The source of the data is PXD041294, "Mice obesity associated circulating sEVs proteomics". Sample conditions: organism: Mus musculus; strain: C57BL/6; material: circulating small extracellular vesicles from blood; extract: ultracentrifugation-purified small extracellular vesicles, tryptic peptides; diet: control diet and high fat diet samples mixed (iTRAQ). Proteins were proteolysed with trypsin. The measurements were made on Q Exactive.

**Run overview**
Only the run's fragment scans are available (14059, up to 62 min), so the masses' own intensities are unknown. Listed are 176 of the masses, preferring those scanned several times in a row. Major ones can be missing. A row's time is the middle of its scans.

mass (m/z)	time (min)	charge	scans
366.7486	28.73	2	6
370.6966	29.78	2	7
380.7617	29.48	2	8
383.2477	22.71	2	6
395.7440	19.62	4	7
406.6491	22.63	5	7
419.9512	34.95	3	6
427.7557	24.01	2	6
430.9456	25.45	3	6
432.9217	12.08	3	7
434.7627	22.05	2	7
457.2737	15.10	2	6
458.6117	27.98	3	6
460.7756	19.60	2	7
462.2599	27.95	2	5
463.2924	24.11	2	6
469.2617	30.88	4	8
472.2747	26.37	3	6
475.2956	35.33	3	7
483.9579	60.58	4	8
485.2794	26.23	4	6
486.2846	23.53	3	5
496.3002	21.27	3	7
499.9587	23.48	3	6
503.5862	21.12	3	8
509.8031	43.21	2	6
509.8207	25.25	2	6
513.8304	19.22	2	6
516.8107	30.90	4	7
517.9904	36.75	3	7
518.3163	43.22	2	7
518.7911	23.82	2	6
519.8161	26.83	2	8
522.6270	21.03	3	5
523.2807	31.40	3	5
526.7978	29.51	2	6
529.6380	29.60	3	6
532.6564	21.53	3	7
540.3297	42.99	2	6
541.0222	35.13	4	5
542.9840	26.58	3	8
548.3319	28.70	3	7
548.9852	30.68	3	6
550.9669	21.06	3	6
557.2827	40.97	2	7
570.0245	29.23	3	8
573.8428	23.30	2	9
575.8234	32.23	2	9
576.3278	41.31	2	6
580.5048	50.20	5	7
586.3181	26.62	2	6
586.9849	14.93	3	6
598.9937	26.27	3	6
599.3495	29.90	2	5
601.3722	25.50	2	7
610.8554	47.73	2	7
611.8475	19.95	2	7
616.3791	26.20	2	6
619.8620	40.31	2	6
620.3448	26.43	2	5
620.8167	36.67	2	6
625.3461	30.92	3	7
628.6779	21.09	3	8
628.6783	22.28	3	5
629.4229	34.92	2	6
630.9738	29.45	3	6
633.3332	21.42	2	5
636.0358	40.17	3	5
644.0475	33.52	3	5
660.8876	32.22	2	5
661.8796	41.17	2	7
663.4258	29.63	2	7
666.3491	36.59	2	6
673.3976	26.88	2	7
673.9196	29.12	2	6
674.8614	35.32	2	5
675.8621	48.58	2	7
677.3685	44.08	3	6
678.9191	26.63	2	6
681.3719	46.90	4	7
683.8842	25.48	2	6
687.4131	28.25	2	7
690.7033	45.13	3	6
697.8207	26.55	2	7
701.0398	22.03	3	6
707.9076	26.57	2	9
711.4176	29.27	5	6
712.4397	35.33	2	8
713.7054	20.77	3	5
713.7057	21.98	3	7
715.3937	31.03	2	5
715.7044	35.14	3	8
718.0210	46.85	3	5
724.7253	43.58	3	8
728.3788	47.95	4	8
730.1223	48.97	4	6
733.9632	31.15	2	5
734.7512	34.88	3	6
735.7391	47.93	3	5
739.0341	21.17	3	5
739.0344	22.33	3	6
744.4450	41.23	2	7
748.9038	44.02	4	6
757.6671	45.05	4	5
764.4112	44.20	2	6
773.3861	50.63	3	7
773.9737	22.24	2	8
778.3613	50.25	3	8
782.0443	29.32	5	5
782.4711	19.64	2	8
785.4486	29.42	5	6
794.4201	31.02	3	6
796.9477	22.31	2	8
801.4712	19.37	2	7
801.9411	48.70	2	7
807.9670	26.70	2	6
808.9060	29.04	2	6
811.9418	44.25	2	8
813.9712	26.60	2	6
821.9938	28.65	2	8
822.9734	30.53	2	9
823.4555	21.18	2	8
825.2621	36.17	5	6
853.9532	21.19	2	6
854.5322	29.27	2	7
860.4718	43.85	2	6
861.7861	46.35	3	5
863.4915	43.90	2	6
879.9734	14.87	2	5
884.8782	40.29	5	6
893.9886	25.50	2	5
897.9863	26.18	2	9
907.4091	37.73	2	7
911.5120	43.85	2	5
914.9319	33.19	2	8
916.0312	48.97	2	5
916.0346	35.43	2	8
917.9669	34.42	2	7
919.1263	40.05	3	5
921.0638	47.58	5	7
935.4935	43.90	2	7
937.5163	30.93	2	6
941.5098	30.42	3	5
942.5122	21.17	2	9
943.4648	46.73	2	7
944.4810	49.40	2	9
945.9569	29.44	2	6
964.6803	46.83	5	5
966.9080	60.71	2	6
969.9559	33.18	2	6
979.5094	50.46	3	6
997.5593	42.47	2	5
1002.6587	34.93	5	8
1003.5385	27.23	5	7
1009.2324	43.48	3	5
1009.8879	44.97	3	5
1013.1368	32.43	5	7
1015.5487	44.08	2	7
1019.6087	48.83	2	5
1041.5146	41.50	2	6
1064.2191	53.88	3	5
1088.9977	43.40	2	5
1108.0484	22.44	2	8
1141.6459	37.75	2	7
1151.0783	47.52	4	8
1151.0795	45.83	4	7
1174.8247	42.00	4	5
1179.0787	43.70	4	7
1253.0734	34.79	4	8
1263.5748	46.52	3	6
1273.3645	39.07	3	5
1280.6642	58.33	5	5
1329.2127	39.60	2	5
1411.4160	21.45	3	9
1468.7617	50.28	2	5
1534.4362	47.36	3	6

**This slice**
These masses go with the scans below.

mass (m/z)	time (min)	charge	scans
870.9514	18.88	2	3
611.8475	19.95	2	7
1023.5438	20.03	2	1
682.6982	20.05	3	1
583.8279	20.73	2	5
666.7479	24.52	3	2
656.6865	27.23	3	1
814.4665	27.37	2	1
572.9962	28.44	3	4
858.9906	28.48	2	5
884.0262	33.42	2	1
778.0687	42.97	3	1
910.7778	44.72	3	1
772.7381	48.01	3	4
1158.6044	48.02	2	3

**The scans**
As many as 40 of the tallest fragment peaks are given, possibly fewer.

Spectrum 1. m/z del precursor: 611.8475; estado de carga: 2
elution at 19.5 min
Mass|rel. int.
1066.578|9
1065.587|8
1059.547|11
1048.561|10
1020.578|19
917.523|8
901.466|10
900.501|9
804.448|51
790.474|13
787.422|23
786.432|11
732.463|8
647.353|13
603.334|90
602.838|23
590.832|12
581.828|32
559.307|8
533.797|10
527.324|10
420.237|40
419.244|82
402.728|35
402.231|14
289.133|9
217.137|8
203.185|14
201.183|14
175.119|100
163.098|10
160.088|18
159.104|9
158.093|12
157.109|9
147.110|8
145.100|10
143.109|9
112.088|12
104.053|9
Top candidate: [iTRAQ8plex]-DRLDLMR 98%
Explained peaks: 175.12 is y1+ | 603.33 is precursor-NH3++ | 419.24 is y3+ | 804.45 is b4+ | 420.24 is b1+ | 402.73 is b4++ | 787.42 is b4-NH3+ | 602.84 is precursor-H2O++ | 1020.58 is a6+ | 402.23 is y6++ | 647.35 is y5+ | 112.09 is imm. R-NH3 | 158.09 is y1-NH3+ | 786.43 is b4-H2O+ | 1048.56 is b6+ | 900.50 is b5-NH3+ | 157.11 is y1-H2O+ | 289.13 is y2-NH3+ | 104.05 is imm. M | 917.52 is b5+ | 559.31 is b2-NH3+

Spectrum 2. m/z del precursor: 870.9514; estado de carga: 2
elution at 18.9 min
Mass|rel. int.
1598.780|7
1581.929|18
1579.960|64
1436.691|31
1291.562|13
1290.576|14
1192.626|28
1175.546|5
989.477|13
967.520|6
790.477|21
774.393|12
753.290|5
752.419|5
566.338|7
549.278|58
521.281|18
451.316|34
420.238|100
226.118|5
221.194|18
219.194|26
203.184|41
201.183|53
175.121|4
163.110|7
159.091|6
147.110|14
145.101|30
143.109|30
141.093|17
Top candidate: [iTRAQ8plex]-DEPQSQWDK[iTRAQ8plex] 99%
Explained peaks: 420.24 is b1+ | 549.28 is b2+ | 451.32 is y1+ | 1192.63 is y7+ | 521.28 is a2+ | 1290.58 is b8+ | 989.48 is b6+ | 774.39 is b4+ | 566.34 is y2+ | 159.09 is imm. W | 967.52 is y5+ | 1175.55 is b7+ | 752.42 is y3+ | 226.12 is PQ internal

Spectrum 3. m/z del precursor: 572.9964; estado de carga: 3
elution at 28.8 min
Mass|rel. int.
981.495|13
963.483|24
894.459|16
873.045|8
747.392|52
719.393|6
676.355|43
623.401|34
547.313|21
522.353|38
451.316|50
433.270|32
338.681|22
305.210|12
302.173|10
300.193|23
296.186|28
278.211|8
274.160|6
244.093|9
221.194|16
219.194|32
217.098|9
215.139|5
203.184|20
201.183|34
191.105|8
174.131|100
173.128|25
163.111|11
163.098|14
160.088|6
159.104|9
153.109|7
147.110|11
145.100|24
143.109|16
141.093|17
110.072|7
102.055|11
Top candidate: [iTRAQ8plex]-QNEAFSLTAK[iTRAQ8plex] 99%
Explained peaks: 747.39 is b4+ | 451.32 is y1+ | 676.36 is b3+ | 522.35 is y2+ | 623.40 is y3+ | 433.27 is b1+ | 963.48 is b6-H2O+ | 547.31 is b2+ | 894.46 is b5+ | 981.50 is b6+ | 305.21 is cleaved tag | 102.06 is imm. E | 302.17 is SLT internal | 719.39 is a4+

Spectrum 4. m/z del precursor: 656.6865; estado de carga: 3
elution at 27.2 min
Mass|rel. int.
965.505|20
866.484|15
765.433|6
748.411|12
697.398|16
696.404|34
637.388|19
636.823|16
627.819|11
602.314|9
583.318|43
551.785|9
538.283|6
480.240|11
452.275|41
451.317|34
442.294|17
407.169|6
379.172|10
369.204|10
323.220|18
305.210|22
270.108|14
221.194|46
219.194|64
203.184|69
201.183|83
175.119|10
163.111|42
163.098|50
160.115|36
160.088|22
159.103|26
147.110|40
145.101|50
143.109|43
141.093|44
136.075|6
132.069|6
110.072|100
Top candidate: [iTRAQ8plex]-FMLPGDHTQGEK[iTRAQ8plex] 99%
Explained peaks: 110.07 is imm. H | 583.32 is b2+ | 452.28 is b1+ | 696.40 is b3+ | 451.32 is y1+ | 305.21 is cleaved tag | 965.51 is b6+ | 637.39 is y3+ | 636.82 is y9++ | 866.48 is y5+ | 270.11 is PGD internal | 748.41 is y4-NH3+ | 627.82 is y9-H2O++ | 602.31 is b8++ | 551.79 is b7++ | 407.17 is PGDH internal | 765.43 is y4+

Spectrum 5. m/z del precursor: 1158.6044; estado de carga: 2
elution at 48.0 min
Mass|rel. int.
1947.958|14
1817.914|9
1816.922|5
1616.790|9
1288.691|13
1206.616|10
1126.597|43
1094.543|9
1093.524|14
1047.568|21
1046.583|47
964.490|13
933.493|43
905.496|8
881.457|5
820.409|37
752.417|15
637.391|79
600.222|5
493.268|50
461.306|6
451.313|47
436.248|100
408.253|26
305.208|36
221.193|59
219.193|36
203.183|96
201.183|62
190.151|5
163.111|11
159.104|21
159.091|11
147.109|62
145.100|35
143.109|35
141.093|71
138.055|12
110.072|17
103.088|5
Top candidate: [iTRAQ8plex]-MGPTELLIEM[Oxidation]EDWK[iTRAQ8plex] 99%
Explained peaks: 436.25 is b1+ | 637.39 is y2+ | 493.27 is b2+ | 451.31 is y1+ | 1046.58 is b7+ | 1126.60 is precursor-CH4SO++ | 933.49 is b6+ | 820.41 is b5+ | 305.21 is cleaved tag | 408.25 is a1+ | 752.42 is y3+ | 964.49 is y5-CH4SO+ | 1288.69 is b9+ | 159.09 is imm. W | 1206.62 is y7-CH4SO+ | 905.50 is a6+ | 881.46 is y4+

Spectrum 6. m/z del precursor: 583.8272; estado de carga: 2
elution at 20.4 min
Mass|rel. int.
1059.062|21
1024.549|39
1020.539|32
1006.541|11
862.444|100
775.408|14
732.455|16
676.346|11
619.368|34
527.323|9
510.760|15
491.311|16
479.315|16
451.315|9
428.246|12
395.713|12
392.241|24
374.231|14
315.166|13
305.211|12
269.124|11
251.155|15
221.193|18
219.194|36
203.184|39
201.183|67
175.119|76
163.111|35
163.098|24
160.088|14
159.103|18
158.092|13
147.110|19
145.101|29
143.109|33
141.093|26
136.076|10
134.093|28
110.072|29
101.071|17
Top candidate: [iTRAQ8plex]-SVQLMER 98%
Explained peaks: 175.12 is y1+ | 619.37 is b3+ | 392.24 is b1+ | 101.07 is imm. Q | 491.31 is b2+ | 732.46 is b4+ | 775.41 is y6+ | 158.09 is y1-NH3+ | 305.21 is cleaved tag | 676.35 is y5+

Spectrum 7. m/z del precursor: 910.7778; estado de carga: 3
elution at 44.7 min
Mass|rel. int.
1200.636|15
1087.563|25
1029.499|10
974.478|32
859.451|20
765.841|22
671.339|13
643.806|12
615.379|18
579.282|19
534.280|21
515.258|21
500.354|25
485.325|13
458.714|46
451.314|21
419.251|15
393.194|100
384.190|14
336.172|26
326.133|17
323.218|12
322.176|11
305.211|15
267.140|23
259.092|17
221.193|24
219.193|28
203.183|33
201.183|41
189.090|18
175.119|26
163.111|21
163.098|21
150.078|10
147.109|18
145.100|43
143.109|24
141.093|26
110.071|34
Top candidate: [iTRAQ8plex]-NN[Deamidated]HNMLQEEDLIDEDDILVR 95%; else [iTRAQ8plex]-N[Deamidated]NHNMLQEEDLIDEDDILVR 5%
These differ only in where the modification sits.
Explained peaks for the leading candidate: 393.19 is b4++ | 458.71 is b5++ | 110.07 is imm. H | 974.48 is y8+ | 336.17 is b3++ | 175.12 is y1+ | 500.35 is y4+ | 1087.56 is y9+ | 765.84 is b10++ | 515.26 is b6++ | 534.28 is b2+ | 859.45 is y7+ | 579.28 is b7++ | 615.38 is y5+ | 259.09 is EE internal | 305.21 is cleaved tag | 419.25 is b1+ | 1200.64 is y10+ | 384.19 is b4-H2O++ | 671.34 is b3+ | 643.81 is b8++ | 1029.50 is b6+

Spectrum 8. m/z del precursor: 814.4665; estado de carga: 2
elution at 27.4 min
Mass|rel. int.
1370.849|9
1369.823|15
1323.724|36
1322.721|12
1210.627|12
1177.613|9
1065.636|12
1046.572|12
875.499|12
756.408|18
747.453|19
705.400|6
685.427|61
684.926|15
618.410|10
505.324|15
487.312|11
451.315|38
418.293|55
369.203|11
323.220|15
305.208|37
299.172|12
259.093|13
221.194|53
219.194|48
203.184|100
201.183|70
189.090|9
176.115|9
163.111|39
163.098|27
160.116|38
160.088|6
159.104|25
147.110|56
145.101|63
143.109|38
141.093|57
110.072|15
Top candidate: [iTRAQ8plex]-LSLEQGNMK[iTRAQ8plex] 99%
Explained peaks: 418.29 is b1+ | 451.32 is y1+ | 305.21 is cleaved tag | 747.45 is b4+ | 505.32 is b2+ | 1210.63 is y8+ | 1046.57 is b7+ | 875.50 is b5+ | 487.31 is b2-H2O+ | 618.41 is b3+ | 1177.61 is b8+

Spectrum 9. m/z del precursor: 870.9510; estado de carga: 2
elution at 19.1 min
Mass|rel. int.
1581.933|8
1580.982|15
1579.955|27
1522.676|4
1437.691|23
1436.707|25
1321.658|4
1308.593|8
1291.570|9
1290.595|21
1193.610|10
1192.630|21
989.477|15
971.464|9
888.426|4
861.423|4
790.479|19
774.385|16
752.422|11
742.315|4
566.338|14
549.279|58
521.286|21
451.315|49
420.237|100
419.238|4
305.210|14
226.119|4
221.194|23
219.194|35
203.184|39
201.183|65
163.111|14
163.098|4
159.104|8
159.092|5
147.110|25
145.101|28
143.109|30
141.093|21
Same precursor as scan 2 and at about the same time. Shared peaks include that scan's b2+, b4+, b6+, b8+, y1+, y2+, y3+ and y7+.
Top candidate: [iTRAQ8plex]-DEPQSQWDK[iTRAQ8plex] 99%
Explained peaks: 420.24 is b1+ | 549.28 is b2+ | 451.32 is y1+ | 1290.60 is b8+ | 521.29 is a2+ | 1192.63 is y7+ | 774.39 is b4+ | 989.48 is b6+ | 305.21 is cleaved tag | 566.34 is y2+ | 752.42 is y3+ | 971.46 is b6-H2O+ | 159.09 is imm. W | 861.42 is b5+ | 1321.66 is y8+ | 226.12 is PQ internal | 742.32 is PQSQWD internal

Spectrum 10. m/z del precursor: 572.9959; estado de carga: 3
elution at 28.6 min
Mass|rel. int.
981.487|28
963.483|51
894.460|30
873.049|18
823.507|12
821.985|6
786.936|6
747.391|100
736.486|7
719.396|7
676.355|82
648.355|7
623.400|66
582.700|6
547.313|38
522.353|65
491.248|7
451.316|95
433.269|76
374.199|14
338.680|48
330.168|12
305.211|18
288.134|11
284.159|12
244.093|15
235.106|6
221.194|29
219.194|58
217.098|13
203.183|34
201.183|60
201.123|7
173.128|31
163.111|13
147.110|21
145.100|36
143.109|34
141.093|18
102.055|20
Same precursor as scan 3 and at about the same time. Recurring here: that scan's b2+, b3+, b4+, b5+, b6+, y1+, y2+ and y3+.
Top candidate: [iTRAQ8plex]-QNEAFSLTAK[iTRAQ8plex] 99%
Explained peaks: 747.39 is b4+ | 451.32 is y1+ | 676.36 is b3+ | 433.27 is b1+ | 623.40 is y3+ | 522.35 is y2+ | 963.48 is b6-H2O+ | 547.31 is b2+ | 173.13 is SL-CO internal | 894.46 is b5+ | 981.49 is b6+ | 102.06 is imm. E | 305.21 is cleaved tag | 244.09 is NE internal | 217.10 is FS-H2O internal | 823.51 is y5+ | 201.12 is SL internal | 719.40 is a4+ | 648.36 is a3+ | 736.49 is y4+ | 235.11 is FS internal

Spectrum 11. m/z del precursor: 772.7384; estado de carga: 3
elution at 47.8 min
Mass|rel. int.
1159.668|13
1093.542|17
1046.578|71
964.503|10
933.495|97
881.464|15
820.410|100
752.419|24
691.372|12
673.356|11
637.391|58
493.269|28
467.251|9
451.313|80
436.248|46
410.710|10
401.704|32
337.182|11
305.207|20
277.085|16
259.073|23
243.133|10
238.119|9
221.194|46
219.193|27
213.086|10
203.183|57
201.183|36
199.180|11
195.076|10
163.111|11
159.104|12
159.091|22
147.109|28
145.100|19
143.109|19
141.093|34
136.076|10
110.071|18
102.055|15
The same neutral mass as scan 5, at another charge and at about the same time. Shared peaks include scan 5's b2+, b5+, b6+, b7+, y1+, y2+, y3+ and y4+.
Top candidate: [iTRAQ8plex]-MGPTELLIEM[Oxidation]EDWK[iTRAQ8plex] 99%
Explained peaks: 820.41 is b5+ | 933.50 is b6+ | 451.31 is y1+ | 1046.58 is b7+ | 637.39 is y2+ | 436.25 is b1+ | 493.27 is b2+ | 752.42 is y3+ | 259.07 is EM[Oxidation]-H2O internal | 159.09 is imm. W | 1093.54 is y6-CH4SO+ | 277.09 is EM[Oxidation] internal | 102.06 is imm. E | 881.46 is y4+ | 1159.67 is b8+ | 691.37 is b4+ | 673.36 is b4-H2O+ | 243.13 is EL internal | 964.50 is y5-CH4SO+

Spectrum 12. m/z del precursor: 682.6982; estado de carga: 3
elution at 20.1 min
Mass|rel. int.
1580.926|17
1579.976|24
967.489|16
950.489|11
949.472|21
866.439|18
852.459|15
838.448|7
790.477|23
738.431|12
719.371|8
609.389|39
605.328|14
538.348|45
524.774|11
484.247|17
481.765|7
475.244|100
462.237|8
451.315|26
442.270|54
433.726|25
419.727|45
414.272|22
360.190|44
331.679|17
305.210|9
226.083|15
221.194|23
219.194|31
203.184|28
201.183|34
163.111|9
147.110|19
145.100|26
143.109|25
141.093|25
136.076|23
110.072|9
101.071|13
Top candidate: [iTRAQ8plex]-HYGGFTVQNEASK[iTRAQ8plex] 99%
Explained peaks: 475.24 is b6-H2O++ | 442.27 is b1+ | 538.35 is y2+ | 360.19 is b4++ | 609.39 is y3+ | 451.32 is y1+ | 433.73 is b5++ | 136.08 is imm. Y | 414.27 is a1+ | 949.47 is b6-H2O+ | 866.44 is b5+ | 331.68 is b3++ | 484.25 is b6++ | 967.49 is b6+ | 852.46 is y5+ | 605.33 is b2+ | 101.07 is imm. Q | 738.43 is y4+ | 524.77 is b7-H2O++ | 305.21 is cleaved tag | 110.07 is imm. H | 719.37 is b4+ | 838.45 is a5+ | 481.77 is y6-H2O++

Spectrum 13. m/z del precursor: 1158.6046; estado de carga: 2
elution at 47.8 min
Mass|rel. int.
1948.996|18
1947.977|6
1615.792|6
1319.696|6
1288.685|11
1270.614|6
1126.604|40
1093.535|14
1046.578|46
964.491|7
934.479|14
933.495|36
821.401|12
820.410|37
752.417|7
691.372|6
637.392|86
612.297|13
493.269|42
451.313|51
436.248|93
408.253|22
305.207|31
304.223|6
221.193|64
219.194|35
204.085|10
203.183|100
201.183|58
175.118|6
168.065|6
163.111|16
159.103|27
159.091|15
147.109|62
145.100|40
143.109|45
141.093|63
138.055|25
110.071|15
The same precursor as scan 5 and at about the same time. The peaks in common include scan 5's b2+, b5+, b6+, b7+, b9+, y1+, y2+ and y3+.
Top candidate: [iTRAQ8plex]-MGPTELLIEM[Oxidation]EDWK[iTRAQ8plex] 99%
Explained peaks: 436.25 is b1+ | 637.39 is y2+ | 451.31 is y1+ | 1046.58 is b7+ | 493.27 is b2+ | 1126.60 is precursor-CH4SO++ | 820.41 is b5+ | 933.50 is b6+ | 305.21 is cleaved tag | 408.25 is a1+ | 159.09 is imm. W | 1093.54 is y6-CH4SO+ | 1288.69 is b9+ | 752.42 is y3+ | 964.49 is y5-CH4SO+ | 691.37 is b4+ | 1319.70 is y8-CH4SO+ | 1270.61 is y7+

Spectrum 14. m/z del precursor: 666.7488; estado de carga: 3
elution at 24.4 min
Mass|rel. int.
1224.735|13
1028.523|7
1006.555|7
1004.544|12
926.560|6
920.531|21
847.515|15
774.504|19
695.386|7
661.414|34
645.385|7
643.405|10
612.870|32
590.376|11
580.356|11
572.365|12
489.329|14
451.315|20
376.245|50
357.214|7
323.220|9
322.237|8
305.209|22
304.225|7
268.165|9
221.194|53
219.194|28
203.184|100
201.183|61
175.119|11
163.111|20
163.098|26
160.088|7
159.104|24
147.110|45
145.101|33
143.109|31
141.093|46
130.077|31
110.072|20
Top candidate: [iTRAQ8plex]-ALTAIPK[iTRAQ8plex]DEK[iTRAQ8plex] 99%
Explained peaks: 376.25 is b1+ | 661.41 is b4+ | 612.87 is y5++ | 305.21 is cleaved tag | 451.32 is y1+ | 774.50 is b5+ | 489.33 is b2+ | 1224.74 is y5+ | 572.37 is b3-H2O+ | 590.38 is b3+ | 580.36 is y2+ | 643.41 is b4-H2O+ | 645.39 is PK[iTRAQ8plex]D internal | 695.39 is y3+

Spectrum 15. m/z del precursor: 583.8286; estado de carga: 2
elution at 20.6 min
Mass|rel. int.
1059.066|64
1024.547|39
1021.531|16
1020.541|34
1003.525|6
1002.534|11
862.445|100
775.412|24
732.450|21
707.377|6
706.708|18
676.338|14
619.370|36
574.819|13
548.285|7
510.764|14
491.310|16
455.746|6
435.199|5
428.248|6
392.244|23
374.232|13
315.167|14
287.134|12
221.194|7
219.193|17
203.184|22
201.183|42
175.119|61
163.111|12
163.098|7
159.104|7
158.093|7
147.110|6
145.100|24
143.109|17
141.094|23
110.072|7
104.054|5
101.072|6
Same precursor as scan 6 and at about the same time. Shared peaks include scan 6's b1+, b2+, b3+, b4+, y1+, y5+ and y6+.
Top candidate: [iTRAQ8plex]-SVQLMER 99%
Explained peaks: 175.12 is y1+ | 619.37 is b3+ | 775.41 is y6+ | 392.24 is b1+ | 732.45 is b4+ | 491.31 is b2+ | 676.34 is y5+ | 574.82 is precursor-H2O++ | 287.13 is y2-NH3+ | 158.09 is y1-NH3+ | 548.29 is y4+ | 101.07 is imm. Q | 104.05 is imm. M | 435.20 is y3+

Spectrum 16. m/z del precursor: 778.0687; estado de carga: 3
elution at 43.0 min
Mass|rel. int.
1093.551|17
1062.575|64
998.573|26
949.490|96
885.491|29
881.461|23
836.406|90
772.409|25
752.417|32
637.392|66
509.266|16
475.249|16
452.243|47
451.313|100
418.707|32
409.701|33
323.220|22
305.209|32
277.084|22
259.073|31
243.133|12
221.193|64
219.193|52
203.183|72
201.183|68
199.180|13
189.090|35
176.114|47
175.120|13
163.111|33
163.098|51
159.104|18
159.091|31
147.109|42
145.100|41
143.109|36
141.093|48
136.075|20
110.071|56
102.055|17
Compared with scan 13, this peptide measures about 15.99 Da heavier. The peaks in common include that scan's y1+, y2+ and y3+. Moved by the same mass: scan 13's b1+ to 452.24, b2+ to 509.27, b5+ to 836.41, b6+ to 949.49, b7+ to 1062.58.
Top candidate: [iTRAQ8plex]-M[Oxidation]GPTELLIEM[Oxidation]EDWK[iTRAQ8plex] 99%
Explained peaks: 451.31 is y1+ | 949.49 is b6+ | 836.41 is b5+ | 637.39 is y2+ | 1062.58 is b7+ | 452.24 is b1+ | 752.42 is y3+ | 305.21 is cleaved tag | 159.09 is imm. W | 885.49 is b6-CH4SO+ | 998.57 is b7-CH4SO+ | 772.41 is b5-CH4SO+ | 881.46 is y4+ | 102.06 is imm. E | 509.27 is b2+

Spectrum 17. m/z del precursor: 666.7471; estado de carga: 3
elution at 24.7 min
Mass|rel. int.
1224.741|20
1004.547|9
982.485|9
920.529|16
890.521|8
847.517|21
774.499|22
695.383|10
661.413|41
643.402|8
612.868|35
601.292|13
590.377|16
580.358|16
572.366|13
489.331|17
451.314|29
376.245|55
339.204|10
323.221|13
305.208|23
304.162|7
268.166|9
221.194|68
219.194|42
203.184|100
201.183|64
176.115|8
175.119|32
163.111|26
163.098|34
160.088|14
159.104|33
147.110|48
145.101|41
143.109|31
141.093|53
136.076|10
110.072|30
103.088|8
Same precursor as scan 14 and at about the same time. Recurring here: that scan's b3+, b4+, b5+, y1+, y2+, y3+, y5+ and y5++.
Top candidate: [iTRAQ8plex]-ALTAIPK[iTRAQ8plex]DEK[iTRAQ8plex] 99%
Explained peaks: 376.25 is b1+ | 661.41 is b4+ | 612.87 is y5++ | 451.31 is y1+ | 305.21 is cleaved tag | 774.50 is b5+ | 1224.74 is y5+ | 489.33 is b2+ | 590.38 is b3+ | 580.36 is y2+ | 572.37 is b3-H2O+ | 695.38 is y3+ | 643.40 is b4-H2O+

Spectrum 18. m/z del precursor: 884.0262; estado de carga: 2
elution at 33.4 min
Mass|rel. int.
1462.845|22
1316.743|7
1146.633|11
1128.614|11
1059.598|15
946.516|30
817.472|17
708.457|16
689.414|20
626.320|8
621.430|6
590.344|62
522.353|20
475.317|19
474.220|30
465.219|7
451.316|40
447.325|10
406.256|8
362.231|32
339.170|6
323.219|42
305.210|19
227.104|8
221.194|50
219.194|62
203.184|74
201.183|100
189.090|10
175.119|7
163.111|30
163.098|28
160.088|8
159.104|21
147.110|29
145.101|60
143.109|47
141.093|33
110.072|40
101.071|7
Top candidate: [iTRAQ8plex]-GLDVQEISVAK[iTRAQ8plex] 99%
Explained peaks: 590.34 is b3+ | 451.32 is y1+ | 362.23 is b1+ | 946.52 is b6+ | 689.41 is b4+ | 522.35 is y2+ | 305.21 is cleaved tag | 475.32 is b2+ | 817.47 is b5+ | 708.46 is y4+ | 1059.60 is b7+ | 1128.61 is b8-H2O+ | 1146.63 is b8+ | 447.33 is a2+ | 1316.74 is b10+ | 101.07 is imm. Q | 621.43 is y3+

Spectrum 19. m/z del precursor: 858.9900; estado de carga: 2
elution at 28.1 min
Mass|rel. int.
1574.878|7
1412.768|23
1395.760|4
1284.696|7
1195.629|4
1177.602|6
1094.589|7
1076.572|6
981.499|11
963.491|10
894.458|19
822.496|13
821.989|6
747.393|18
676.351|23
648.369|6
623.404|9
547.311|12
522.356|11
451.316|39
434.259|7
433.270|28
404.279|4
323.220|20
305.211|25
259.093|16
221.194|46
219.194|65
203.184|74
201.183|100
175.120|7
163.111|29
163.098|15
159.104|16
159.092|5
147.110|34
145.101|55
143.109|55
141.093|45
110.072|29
Same neutral mass as scan 10, at another charge and at about the same time. Recurring here: that scan's b2+, b3+, b4+, b5+, b6+, y1+, y2+ and y3+.
Top candidate: [iTRAQ8plex]-QNEAFSLTAK[iTRAQ8plex] 99%
Explained peaks: 451.32 is y1+ | 433.27 is b1+ | 305.21 is cleaved tag | 676.35 is b3+ | 894.46 is b5+ | 747.39 is b4+ | 547.31 is b2+ | 981.50 is b6+ | 522.36 is y2+ | 963.49 is b6-H2O+ | 623.40 is y3+ | 1094.59 is b7+ | 1284.70 is y9+ | 1076.57 is b7-H2O+ | 1177.60 is b8-H2O+ | 648.37 is a3+ | 1195.63 is b8+

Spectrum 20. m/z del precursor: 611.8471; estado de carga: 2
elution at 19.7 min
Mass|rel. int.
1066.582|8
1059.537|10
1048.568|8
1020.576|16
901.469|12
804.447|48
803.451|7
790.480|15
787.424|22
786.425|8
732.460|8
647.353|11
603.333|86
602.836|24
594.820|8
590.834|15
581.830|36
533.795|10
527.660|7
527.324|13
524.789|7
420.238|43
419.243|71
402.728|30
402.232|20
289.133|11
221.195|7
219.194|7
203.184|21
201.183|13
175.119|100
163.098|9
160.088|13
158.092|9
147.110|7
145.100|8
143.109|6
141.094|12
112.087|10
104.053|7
The same precursor as scan 1 and at about the same time. Shared peaks include scan 1's b1+, b4+, b4++, b6+, y1+, y3+, y5+ and y6++.
Top candidate: [iTRAQ8plex]-DRLDLMR 85%
Explained peaks: 175.12 is y1+ | 603.33 is precursor-NH3++ | 419.24 is y3+ | 804.45 is b4+ | 420.24 is b1+ | 402.73 is b4++ | 602.84 is precursor-H2O++ | 787.42 is b4-NH3+ | 402.23 is y6++ | 1020.58 is a6+ | 289.13 is y2-NH3+ | 647.35 is y5+ | 112.09 is imm. R-NH3 | 158.09 is y1-NH3+ | 786.43 is y6-NH3+ | 1048.57 is b6+ | 104.05 is imm. M | 524.79 is b6++ | 803.45 is y6+

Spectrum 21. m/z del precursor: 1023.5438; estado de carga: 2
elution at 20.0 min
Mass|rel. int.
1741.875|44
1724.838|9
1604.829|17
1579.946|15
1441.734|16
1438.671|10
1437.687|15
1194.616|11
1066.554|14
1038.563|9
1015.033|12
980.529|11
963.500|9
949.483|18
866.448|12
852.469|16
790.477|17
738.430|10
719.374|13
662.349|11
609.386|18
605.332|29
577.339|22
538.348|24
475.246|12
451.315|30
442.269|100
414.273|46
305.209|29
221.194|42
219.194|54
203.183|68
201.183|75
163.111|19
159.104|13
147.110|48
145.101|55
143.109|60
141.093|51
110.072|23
Same neutral mass as scan 12, at another charge and at about the same time. Recurring here: that scan's b2+, b4+, b5+, y1+, y2+, y3+, y4+ and y5+.
Top candidate: [iTRAQ8plex]-HYGGFTVQNEASK[iTRAQ8plex] 99%
Explained peaks: 442.27 is b1+ | 414.27 is a1+ | 451.32 is y1+ | 605.33 is b2+ | 305.21 is cleaved tag | 538.35 is y2+ | 110.07 is imm. H | 577.34 is a2+ | 609.39 is y3+ | 949.48 is b6-H2O+ | 1604.83 is y12+ | 852.47 is y5+ | 1441.73 is y11+ | 1437.69 is b10+ | 1066.55 is b7+ | 719.37 is b4+ | 475.25 is b6-H2O++ | 1015.03 is precursor-NH3++ | 866.45 is b5+ | 980.53 is y6+ | 662.35 is b3+ | 1194.62 is b8+ | 738.43 is y4+ | 1038.56 is a7+ | 963.50 is y6-NH3+

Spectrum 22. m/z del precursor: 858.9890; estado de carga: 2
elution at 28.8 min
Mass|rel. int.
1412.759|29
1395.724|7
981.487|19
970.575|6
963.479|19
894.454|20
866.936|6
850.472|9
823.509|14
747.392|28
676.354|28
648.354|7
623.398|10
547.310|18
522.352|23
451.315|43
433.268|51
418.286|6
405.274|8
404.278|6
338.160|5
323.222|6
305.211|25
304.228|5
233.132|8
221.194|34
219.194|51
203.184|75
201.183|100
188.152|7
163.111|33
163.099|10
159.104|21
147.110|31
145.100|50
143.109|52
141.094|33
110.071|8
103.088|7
Same precursor as scan 19. Recurring here: that scan's b2+, b3+, b4+, b5+, b6+, y1+, y2+ and y3+.
Top candidate: [iTRAQ8plex]-QNEAFSLTAK[iTRAQ8plex] 99%
Explained peaks: 433.27 is b1+ | 451.32 is y1+ | 676.35 is b3+ | 747.39 is b4+ | 305.21 is cleaved tag | 522.35 is y2+ | 894.45 is b5+ | 963.48 is b6-H2O+ | 981.49 is b6+ | 547.31 is b2+ | 823.51 is y5+ | 623.40 is y3+ | 850.47 is precursor-NH3++ | 405.27 is a1+ | 648.35 is a3+ | 970.58 is y6+

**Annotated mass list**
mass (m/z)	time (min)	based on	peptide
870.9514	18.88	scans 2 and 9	[iTRAQ8plex]-DEPQSQWDK[iTRAQ8plex]
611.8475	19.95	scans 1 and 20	[iTRAQ8plex]-DRLDLMR
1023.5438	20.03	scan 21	[iTRAQ8plex]-HYGGFTVQNEASK[iTRAQ8plex]
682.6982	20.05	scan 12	[iTRAQ8plex]-HYGGFTVQNEASK[iTRAQ8plex]
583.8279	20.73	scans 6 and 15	[iTRAQ8plex]-SVQLMER
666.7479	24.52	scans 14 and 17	[iTRAQ8plex]-ALTAIPK[iTRAQ8plex]DEK[iTRAQ8plex]
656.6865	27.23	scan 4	[iTRAQ8plex]-FMLPGDHTQGEK[iTRAQ8plex]
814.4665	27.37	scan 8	[iTRAQ8plex]-LSLEQGNMK[iTRAQ8plex]
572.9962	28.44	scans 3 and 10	[iTRAQ8plex]-QNEAFSLTAK[iTRAQ8plex]
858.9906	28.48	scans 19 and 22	[iTRAQ8plex]-QNEAFSLTAK[iTRAQ8plex]
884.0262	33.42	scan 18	[iTRAQ8plex]-GLDVQEISVAK[iTRAQ8plex]
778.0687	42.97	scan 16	[iTRAQ8plex]-M[Oxidation]GPTELLIEM[Oxidation]EDWK[iTRAQ8plex]
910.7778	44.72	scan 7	[iTRAQ8plex]-NN[Deamidated]HNMLQEEDLIDEDDILVR (site uncertain)
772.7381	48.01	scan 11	[iTRAQ8plex]-MGPTELLIEM[Oxidation]EDWK[iTRAQ8plex]
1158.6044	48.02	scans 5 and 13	[iTRAQ8plex]-MGPTELLIEM[Oxidation]EDWK[iTRAQ8plex]